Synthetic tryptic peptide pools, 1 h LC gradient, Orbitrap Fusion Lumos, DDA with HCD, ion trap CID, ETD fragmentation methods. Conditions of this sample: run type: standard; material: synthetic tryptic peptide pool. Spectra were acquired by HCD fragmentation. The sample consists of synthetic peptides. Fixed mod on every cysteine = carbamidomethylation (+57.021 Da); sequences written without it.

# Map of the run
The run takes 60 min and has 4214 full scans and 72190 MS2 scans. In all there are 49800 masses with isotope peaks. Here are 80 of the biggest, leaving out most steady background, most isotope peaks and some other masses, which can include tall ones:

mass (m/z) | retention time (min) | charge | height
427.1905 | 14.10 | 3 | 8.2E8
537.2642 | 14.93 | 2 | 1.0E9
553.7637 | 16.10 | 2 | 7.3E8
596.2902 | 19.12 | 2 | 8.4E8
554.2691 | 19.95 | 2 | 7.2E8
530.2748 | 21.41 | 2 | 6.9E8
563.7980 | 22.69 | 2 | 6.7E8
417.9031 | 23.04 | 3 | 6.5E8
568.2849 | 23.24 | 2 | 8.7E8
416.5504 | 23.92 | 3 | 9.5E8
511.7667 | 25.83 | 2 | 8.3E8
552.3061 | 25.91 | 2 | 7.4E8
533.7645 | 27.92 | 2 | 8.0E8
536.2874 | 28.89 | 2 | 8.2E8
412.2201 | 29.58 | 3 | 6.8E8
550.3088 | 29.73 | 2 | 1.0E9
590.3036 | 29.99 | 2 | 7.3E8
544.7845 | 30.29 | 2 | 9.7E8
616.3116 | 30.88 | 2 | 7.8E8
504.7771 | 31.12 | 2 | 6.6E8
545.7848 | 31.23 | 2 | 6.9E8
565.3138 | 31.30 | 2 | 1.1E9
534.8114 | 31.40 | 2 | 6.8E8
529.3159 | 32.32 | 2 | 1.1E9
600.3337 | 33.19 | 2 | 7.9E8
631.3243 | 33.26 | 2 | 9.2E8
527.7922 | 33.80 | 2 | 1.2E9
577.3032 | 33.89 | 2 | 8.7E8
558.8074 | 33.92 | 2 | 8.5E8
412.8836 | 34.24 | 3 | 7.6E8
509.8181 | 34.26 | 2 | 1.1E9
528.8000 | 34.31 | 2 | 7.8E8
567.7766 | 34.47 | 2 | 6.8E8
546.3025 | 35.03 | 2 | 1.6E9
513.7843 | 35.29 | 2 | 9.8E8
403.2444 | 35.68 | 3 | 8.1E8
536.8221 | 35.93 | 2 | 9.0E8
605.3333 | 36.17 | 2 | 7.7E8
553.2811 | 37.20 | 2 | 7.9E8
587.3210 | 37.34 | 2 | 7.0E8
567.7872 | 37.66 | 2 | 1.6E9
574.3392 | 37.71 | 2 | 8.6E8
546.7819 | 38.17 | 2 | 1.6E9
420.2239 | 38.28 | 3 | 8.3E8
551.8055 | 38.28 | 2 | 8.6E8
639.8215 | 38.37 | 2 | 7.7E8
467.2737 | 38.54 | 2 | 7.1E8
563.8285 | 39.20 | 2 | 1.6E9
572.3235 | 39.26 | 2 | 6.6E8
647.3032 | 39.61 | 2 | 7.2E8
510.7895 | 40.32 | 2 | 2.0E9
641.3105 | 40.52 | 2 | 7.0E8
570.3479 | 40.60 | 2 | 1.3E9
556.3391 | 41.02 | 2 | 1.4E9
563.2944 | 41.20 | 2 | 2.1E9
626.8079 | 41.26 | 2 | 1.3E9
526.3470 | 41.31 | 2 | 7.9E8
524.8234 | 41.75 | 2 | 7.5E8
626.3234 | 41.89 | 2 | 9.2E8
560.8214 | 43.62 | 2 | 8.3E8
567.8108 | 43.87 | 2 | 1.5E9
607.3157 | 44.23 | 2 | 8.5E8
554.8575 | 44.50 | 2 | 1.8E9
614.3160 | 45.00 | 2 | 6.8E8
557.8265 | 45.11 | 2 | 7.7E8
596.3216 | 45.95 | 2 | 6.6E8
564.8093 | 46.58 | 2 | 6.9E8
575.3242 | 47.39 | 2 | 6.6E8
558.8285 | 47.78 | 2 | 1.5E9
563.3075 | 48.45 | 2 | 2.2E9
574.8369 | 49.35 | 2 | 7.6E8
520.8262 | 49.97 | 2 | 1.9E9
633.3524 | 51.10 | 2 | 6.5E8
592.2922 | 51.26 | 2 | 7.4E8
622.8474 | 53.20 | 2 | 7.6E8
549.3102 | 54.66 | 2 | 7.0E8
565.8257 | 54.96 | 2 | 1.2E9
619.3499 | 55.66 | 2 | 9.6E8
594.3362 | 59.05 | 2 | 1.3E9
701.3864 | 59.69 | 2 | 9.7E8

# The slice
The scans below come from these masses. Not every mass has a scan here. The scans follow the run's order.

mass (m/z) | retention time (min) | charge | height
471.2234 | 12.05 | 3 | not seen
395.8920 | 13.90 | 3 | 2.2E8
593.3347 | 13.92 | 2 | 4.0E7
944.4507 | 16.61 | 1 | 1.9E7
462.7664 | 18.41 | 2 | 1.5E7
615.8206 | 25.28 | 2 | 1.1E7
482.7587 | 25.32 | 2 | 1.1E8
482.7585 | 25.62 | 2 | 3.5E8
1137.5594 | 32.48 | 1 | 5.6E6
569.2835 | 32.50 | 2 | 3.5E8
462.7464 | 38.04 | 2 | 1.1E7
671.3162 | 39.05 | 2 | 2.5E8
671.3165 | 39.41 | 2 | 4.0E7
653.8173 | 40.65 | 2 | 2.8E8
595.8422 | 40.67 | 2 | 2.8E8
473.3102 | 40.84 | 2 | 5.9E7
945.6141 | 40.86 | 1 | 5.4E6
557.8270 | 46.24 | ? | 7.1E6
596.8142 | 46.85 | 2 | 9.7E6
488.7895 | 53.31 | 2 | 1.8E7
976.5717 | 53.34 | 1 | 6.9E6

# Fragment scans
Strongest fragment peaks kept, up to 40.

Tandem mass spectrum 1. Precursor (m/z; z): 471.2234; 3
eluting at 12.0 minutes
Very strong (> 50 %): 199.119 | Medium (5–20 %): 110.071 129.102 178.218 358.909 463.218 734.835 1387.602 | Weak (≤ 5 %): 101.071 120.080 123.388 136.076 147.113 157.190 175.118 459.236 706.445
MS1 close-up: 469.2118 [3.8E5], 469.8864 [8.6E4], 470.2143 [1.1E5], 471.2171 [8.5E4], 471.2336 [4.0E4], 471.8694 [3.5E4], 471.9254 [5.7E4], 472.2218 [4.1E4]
Suggested sequence: no reliable match

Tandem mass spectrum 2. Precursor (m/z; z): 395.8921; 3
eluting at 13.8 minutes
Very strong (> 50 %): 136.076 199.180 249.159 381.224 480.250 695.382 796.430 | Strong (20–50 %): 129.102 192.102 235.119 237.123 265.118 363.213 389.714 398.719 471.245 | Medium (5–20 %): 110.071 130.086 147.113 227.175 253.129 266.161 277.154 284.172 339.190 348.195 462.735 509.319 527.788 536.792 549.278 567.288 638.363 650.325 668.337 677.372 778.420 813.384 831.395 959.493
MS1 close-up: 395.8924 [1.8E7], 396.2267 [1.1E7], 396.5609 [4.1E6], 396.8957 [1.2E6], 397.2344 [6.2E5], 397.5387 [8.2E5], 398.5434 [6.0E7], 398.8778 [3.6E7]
Suggested sequence: IIYTGEKPHK (99%)
Fragment assignments:
147.113	y1+
284.172	y2+
381.224	y3+
509.319	y4+
638.363	y5+
695.382	y6+
348.195	y6++
796.430	y7+
398.719	y7++
959.493	y8+
480.250	y8++
536.792	y9++
227.175	b2+
129.102	y1-H2O+
130.086	y1-NH3+
266.161	y2-H2O+
363.213	y3-H2O+
339.190	y6-H2O++
778.420	y7-H2O+
389.714	y7-H2O++
471.245	y8-H2O++
527.788	y9-H2O++
199.180	a2+
235.119	PH internal
237.123	YT-CO internal
249.159	IY-CO internal
265.118	YT internal
277.154	IY internal
110.071	H immonium
136.076	Y immonium

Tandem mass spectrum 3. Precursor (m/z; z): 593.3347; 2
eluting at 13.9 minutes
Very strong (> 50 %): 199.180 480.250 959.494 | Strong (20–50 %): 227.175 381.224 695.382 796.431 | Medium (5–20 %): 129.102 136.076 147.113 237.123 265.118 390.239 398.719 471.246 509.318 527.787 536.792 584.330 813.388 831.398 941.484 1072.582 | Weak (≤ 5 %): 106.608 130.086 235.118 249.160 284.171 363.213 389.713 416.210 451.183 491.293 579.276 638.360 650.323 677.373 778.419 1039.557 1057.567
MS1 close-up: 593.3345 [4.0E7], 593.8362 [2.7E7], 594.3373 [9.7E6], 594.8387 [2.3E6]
Same neutral mass as scan 2, in a different charge state and at about the same time. The peaks in common include that scan's y4+, y5+, y6+, y7+, y7++, y8+, y8++ and y9++.
Suggested sequence: IIYTGEKPHK (99%)
Fragment assignments:
147.113	y1+
284.171	y2+
381.224	y3+
509.318	y4+
638.360	y5+
695.382	y6+
796.431	y7+
398.719	y7++
959.494	y8+
480.250	y8++
1072.582	y9+
536.792	y9++
227.175	b2+
390.239	b3+
1039.557	b9+
129.102	y1-H2O+
130.086	y1-NH3+
363.213	y3-H2O+
778.419	y7-H2O+
389.713	y7-H2O++
941.484	y8-H2O+
471.246	y8-H2O++
527.787	y9-H2O++
199.180	a2+
584.330	p-H2O++
235.118	PH internal
237.123	YT-CO internal
265.118	YT internal
416.210	TGEK internal
451.183	YTGE internal
136.076	Y immonium

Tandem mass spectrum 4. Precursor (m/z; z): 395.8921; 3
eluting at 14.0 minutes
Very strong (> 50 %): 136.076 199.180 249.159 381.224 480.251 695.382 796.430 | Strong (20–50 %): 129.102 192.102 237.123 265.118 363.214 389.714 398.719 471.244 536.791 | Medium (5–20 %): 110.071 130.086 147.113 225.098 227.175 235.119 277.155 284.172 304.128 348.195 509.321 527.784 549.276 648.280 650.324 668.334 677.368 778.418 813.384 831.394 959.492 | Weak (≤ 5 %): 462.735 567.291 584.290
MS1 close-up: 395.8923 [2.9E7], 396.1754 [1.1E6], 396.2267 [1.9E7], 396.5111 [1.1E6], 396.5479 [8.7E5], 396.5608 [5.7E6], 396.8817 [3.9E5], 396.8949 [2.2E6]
The same precursor as scan 2 and at about the same time. The peaks in common include scan 2's y4+, y6+, y6++, y7+, y7++, y8+, y8++ and y9++.
Suggested sequence: IIYTGEKPHK (99%)
Fragment assignments:
147.113	y1+
284.172	y2+
381.224	y3+
509.321	y4+
695.382	y6+
348.195	y6++
796.430	y7+
398.719	y7++
959.492	y8+
480.251	y8++
536.791	y9++
227.175	b2+
129.102	y1-H2O+
130.086	y1-NH3+
363.214	y3-H2O+
778.418	y7-H2O+
389.714	y7-H2O++
471.244	y8-H2O++
527.784	y9-H2O++
199.180	a2+
235.119	PH internal
237.123	YT-CO internal
249.159	IY-CO internal
265.118	YT internal
277.155	IY internal
110.071	H immonium
136.076	Y immonium

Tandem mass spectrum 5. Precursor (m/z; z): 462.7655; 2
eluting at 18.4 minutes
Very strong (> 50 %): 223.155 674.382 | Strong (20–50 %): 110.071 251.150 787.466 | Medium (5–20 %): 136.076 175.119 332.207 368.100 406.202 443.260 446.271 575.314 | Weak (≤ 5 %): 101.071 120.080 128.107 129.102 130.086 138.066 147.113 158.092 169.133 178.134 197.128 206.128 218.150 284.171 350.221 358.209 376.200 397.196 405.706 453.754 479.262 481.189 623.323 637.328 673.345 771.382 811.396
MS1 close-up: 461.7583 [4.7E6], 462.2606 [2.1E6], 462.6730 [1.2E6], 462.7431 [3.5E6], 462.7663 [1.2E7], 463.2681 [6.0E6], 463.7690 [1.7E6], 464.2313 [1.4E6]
Suggested sequence: HIVEASIR (99%)
Fragment assignments:
175.119	y1+
446.271	y4+
575.314	y5+
674.382	y6+
787.466	y7+
251.150	b2+
350.221	b3+
479.262	b4+
637.328	b6+
158.092	y1-NH3+
358.209	y3-NH3+
332.207	b3-H2O+
223.155	a2+
110.071	H immonium

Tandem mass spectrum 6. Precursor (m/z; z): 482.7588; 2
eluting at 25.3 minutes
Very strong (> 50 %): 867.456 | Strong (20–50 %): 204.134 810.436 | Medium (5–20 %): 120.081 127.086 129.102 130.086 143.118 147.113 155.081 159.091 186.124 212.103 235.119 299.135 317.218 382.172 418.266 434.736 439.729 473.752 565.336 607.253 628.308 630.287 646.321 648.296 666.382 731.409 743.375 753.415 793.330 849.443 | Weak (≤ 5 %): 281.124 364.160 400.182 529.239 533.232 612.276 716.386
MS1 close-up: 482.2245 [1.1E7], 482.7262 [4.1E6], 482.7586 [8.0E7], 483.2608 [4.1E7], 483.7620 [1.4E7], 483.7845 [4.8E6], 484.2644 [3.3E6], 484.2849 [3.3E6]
Suggested sequence: PGGSTFTIGK (99%)
Fragment assignments:
147.113	y1+
204.134	y2+
317.218	y3+
418.266	y4+
565.336	y5+
666.382	y6+
753.415	y7+
810.436	y8+
867.456	y9+
155.081	b2+
212.103	b3+
299.135	b4+
400.182	b5+
648.296	b7+
129.102	y1-H2O+
130.086	y1-NH3+
186.124	y2-H2O+
849.443	y9-H2O+
281.124	b4-H2O+
382.172	b5-H2O+
529.239	b6-H2O+
630.287	b7-H2O+
743.375	b8-H2O+
127.086	a2+
473.752	p-H2O++
120.081	F immonium

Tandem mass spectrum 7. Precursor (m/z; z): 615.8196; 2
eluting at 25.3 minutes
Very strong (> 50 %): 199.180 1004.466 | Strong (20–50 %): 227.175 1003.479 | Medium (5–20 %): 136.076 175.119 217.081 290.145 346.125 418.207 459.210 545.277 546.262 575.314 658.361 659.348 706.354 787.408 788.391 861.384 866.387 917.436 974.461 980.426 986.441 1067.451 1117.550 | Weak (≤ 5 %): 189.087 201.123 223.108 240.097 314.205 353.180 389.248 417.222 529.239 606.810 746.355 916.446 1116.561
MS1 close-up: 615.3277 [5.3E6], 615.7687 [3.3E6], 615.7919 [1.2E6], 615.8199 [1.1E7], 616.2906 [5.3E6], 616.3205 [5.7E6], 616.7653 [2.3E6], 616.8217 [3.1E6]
Suggested sequence: ILSEELQQN(+0.98)R (95%)
Fragment assignments:
175.119	y1+
290.145	y2+
418.207	y3+
546.262	y4+
659.348	y5+
788.391	y6+
917.436	y7+
1004.466	y8+
1117.550	y9+
227.175	b2+
314.205	b3+
529.239	y4-NH3+
986.441	y8-H2O+
199.180	a2+
606.810	p-H2O++
189.087	SE-CO internal
201.123	LS internal
217.081	SE internal
346.125	SEE internal
459.210	LSEE internal

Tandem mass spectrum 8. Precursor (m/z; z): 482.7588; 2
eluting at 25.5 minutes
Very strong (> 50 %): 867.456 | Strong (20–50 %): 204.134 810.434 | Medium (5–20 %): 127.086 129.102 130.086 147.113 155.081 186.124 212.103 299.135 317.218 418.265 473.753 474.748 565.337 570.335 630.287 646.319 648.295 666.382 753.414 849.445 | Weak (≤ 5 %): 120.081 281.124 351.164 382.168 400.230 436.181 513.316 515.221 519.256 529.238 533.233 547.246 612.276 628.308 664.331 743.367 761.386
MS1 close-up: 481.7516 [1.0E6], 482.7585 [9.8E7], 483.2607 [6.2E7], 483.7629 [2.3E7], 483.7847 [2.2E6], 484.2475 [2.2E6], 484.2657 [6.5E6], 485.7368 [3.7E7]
Same precursor as scan 6 and at about the same time. The peaks in common include that scan's y2+, y3+, y4+, y5+, y6+, y7+, y8+ and y9+.
Suggested sequence: PGGSTFTIGK (99%)
Fragment assignments:
147.113	y1+
204.134	y2+
317.218	y3+
418.265	y4+
565.337	y5+
666.382	y6+
753.414	y7+
810.434	y8+
867.456	y9+
155.081	b2+
212.103	b3+
299.135	b4+
547.246	b6+
648.295	b7+
761.386	b8+
129.102	y1-H2O+
130.086	y1-NH3+
186.124	y2-H2O+
849.445	y9-H2O+
281.124	b4-H2O+
382.168	b5-H2O+
529.238	b6-H2O+
630.287	b7-H2O+
743.367	b8-H2O+
127.086	a2+
519.256	a6+
473.753	p-H2O++
120.081	F immonium

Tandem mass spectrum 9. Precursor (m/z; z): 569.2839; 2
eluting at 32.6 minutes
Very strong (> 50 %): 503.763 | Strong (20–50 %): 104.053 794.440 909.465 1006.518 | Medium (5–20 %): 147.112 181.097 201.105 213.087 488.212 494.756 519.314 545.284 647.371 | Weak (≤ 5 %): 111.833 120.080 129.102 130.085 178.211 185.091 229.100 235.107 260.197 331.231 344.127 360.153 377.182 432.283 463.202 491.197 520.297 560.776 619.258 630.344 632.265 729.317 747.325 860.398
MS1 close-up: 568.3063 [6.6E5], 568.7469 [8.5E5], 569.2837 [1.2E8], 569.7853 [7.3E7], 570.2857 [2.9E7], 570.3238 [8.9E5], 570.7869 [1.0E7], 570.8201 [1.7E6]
Suggested sequence: MPDFQSTALK (99%)
Fragment assignments:
147.112	y1+
260.197	y2+
331.231	y3+
432.283	y4+
519.314	y5+
647.371	y6+
794.440	y7+
909.465	y8+
1006.518	y9+
503.763	y9++
229.100	b2+
344.127	b3+
491.197	b4+
619.258	b5+
129.102	y1-H2O+
130.085	y1-NH3+
630.344	y6-NH3+
494.756	y9-H2O++
201.105	a2+
463.202	a4+
560.776	p-NH3++
185.091	PD-CO internal
213.087	PD internal
360.153	PDF internal
488.212	PDFQ internal
104.053	M immonium
120.080	F immonium

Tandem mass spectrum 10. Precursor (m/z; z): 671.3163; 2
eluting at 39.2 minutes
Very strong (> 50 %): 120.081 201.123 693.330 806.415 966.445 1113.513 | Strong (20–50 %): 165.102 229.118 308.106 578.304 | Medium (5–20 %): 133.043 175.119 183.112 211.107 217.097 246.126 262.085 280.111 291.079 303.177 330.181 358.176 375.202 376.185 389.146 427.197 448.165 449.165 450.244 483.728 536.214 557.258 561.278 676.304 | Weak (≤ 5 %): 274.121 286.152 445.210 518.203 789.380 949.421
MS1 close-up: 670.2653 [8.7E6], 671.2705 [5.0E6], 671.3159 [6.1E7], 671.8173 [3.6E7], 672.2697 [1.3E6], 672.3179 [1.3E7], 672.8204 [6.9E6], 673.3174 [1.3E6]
Suggested sequence: EVFCIDQFQR (99%)
Fragment assignments:
175.119	y1+
303.177	y2+
450.244	y3+
578.304	y4+
693.330	y5+
806.415	y6+
966.445	y7+
483.728	y7++
1113.513	y8+
557.258	y8++
229.118	b2+
376.185	b3+
536.214	b4+
286.152	y2-NH3+
561.278	y4-NH3+
676.304	y5-NH3+
949.421	y7-NH3+
211.107	b2-H2O+
358.176	b3-H2O+
518.203	b4-H2O+
201.123	a2+
246.126	CI-CO internal
274.121	CI internal
280.111	FC-CO internal
308.106	FC internal
389.146	CID internal
120.081	F immonium
133.043	C(cam) immonium

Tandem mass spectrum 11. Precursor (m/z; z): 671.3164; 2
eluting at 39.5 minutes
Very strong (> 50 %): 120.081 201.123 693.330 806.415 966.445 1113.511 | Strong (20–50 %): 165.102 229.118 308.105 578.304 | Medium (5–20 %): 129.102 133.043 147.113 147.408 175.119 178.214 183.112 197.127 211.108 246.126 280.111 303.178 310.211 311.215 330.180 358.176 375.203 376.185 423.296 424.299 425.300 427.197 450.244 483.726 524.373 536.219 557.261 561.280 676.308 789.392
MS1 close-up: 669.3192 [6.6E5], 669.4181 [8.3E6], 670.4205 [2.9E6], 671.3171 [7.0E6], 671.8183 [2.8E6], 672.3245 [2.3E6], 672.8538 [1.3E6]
The same precursor as scan 10 and at about the same time. The peaks in common include that scan's y3+, y4+, y5+, y6+, y7+, y7++, y8+ and y8++.
Suggested sequence: EVFCIDQFQR (99%)
Fragment assignments:
175.119	y1+
303.178	y2+
450.244	y3+
578.304	y4+
693.330	y5+
806.415	y6+
966.445	y7+
483.726	y7++
1113.511	y8+
557.261	y8++
229.118	b2+
376.185	b3+
536.219	b4+
561.280	y4-NH3+
676.308	y5-NH3+
789.392	y6-NH3+
211.108	b2-H2O+
358.176	b3-H2O+
201.123	a2+
280.111	FC-CO internal
308.105	FC internal
120.081	F immonium
133.043	C(cam) immonium

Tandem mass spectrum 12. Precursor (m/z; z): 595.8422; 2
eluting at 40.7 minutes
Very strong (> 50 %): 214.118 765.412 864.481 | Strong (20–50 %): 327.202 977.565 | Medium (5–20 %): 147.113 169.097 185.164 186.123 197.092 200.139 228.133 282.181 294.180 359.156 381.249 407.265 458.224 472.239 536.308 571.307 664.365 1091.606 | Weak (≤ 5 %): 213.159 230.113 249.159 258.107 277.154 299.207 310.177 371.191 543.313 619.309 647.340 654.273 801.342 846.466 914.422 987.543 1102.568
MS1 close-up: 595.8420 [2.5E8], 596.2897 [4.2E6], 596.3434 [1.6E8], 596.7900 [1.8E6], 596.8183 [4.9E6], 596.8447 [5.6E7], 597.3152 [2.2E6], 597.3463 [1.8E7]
Suggested sequence: VNIVTQEIFK (99%)
Fragment assignments:
147.113	y1+
294.180	y2+
407.265	y3+
536.308	y4+
664.365	y5+
765.412	y6+
864.481	y7+
977.565	y8+
1091.606	y9+
214.118	b2+
327.202	b3+
277.154	y2-NH3+
647.340	y5-NH3+
846.466	y7-H2O+
197.092	b2-NH3+
310.177	b3-NH3+
186.123	a2+
299.207	a3+
185.164	IV-CO internal
200.139	NI-CO internal
213.159	IV internal
228.133	NI internal
230.113	TQ internal
258.107	QE internal
359.156	TQE internal
371.191	QEI internal
458.224	VTQE internal
472.239	TQEI internal

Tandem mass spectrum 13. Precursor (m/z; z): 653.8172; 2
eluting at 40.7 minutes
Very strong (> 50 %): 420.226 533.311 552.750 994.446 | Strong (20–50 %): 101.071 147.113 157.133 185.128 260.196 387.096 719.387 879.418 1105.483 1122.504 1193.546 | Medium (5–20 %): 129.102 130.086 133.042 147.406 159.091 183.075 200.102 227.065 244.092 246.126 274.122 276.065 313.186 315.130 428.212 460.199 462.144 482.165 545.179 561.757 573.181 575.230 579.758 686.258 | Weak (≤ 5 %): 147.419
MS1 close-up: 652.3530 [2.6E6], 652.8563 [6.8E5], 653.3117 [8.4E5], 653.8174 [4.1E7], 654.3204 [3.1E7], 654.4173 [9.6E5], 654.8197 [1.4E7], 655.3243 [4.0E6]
Suggested sequence: LAQDCWLCLK (99%)
Fragment assignments:
147.113	y1+
260.196	y2+
420.226	y3+
533.311	y4+
719.387	y5+
879.418	y6+
994.446	y7+
1122.504	y8+
561.757	y8++
1193.546	y9+
185.128	b2+
313.186	b3+
428.212	b4+
129.102	y1-H2O+
130.086	y1-NH3+
1105.483	y8-NH3+
552.750	y8-H2O++
157.133	a2+
200.102	AQ internal
244.092	QD internal
246.126	LC-CO internal
274.122	LC internal
276.065	DC internal
315.130	AQD internal
460.199	CWL internal
462.144	DCW internal
575.230	DCWL internal
101.071	Q immonium
133.042	C(cam) immonium
159.091	W immonium

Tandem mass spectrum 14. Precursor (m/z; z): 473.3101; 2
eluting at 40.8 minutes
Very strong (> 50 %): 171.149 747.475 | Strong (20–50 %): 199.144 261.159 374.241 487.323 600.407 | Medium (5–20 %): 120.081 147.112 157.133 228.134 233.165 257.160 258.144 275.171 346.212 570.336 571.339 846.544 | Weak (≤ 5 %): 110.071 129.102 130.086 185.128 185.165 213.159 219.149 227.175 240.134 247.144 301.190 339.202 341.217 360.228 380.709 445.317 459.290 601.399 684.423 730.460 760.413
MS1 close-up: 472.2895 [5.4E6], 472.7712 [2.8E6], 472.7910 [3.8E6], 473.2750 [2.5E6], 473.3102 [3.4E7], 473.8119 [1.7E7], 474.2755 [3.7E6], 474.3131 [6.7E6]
Suggested sequence: VVFLIVQK (99%)
Fragment assignments:
147.112	y1+
275.171	y2+
374.241	y3+
487.323	y4+
600.407	y5+
747.475	y6+
846.544	y7+
199.144	b2+
346.212	b3+
129.102	y1-H2O+
130.086	y1-NH3+
257.160	y2-H2O+
258.144	y2-NH3+
171.149	a2+
185.165	IV-CO internal
213.159	IV internal
219.149	VF-CO internal
227.175	LI internal
228.134	VQ internal
233.165	FL-CO internal
247.144	VF internal
261.159	FL internal
341.217	IVQ internal
360.228	VFL internal
120.081	F immonium

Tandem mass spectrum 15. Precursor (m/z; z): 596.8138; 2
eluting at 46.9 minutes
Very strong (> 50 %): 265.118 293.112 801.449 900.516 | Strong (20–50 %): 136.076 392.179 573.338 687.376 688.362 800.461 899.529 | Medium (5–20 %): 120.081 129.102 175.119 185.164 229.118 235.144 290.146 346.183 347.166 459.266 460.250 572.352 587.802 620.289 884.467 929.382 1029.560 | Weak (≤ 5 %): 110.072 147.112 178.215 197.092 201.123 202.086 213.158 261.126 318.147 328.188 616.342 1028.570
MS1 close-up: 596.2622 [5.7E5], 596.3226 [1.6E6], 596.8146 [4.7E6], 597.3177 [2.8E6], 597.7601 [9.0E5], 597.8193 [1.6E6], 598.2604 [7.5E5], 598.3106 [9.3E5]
Suggested sequence: YEVLDLLGN(+0.98)R (98%)
Fragment assignments:
175.119	y1+
290.146	y2+
347.166	y3+
460.250	y4+
573.338	y5+
688.362	y6+
801.449	y7+
900.516	y8+
1029.560	y9+
293.112	b2+
392.179	b3+
620.289	b5+
265.118	a2+
587.802	p-H2O++
185.164	VL-CO internal
201.123	EV-CO internal
213.158	VL internal
229.118	EV internal
328.188	VLD internal
136.076	Y immonium

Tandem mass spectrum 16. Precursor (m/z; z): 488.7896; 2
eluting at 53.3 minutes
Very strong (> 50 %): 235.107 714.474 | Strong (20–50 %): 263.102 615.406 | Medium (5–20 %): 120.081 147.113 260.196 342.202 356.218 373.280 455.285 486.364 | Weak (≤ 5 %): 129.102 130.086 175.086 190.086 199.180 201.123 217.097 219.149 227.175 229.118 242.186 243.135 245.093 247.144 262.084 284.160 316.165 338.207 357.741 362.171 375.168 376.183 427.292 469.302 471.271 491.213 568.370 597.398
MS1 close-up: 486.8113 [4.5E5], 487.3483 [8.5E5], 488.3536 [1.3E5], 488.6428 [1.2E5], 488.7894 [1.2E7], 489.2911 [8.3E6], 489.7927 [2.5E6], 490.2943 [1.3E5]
Suggested sequence: DFVELLLK (99%)
Fragment assignments:
147.113	y1+
260.196	y2+
373.280	y3+
486.364	y4+
615.406	y5+
714.474	y6+
357.741	y6++
263.102	b2+
362.171	b3+
491.213	b4+
129.102	y1-H2O+
130.086	y1-NH3+
242.186	y2-H2O+
597.398	y5-H2O+
245.093	b2-H2O+
235.107	a2+
199.180	LL-CO internal
201.123	VE-CO internal
219.149	FV-CO internal
227.175	LL internal
229.118	VE internal
243.135	EL internal
247.144	FV internal
338.207	ELL-H2O internal
342.202	VEL internal
356.218	ELL internal
376.183	FVE internal
455.285	VELL internal
469.302	ELLL internal
120.081	F immonium

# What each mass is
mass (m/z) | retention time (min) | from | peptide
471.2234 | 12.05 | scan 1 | unlabelled
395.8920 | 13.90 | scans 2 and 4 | IIYTGEKPHK
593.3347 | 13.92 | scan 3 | IIYTGEKPHK
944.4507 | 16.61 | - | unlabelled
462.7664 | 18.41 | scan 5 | HIVEASIR
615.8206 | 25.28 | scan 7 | ILSEELQQN(+0.98)R
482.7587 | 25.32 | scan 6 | PGGSTFTIGK
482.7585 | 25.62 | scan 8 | PGGSTFTIGK
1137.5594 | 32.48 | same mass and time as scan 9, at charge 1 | MPDFQSTALK
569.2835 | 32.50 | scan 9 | MPDFQSTALK
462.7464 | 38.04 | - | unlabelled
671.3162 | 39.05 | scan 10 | EVFCIDQFQR
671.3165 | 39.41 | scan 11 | EVFCIDQFQR
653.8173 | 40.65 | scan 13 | LAQDCWLCLK
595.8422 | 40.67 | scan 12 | VNIVTQEIFK
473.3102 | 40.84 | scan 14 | VVFLIVQK
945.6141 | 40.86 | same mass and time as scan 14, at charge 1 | VVFLIVQK
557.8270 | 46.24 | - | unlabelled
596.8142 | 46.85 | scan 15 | YEVLDLLGN(+0.98)R
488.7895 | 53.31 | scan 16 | DFVELLLK
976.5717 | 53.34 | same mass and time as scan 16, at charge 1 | DFVELLLK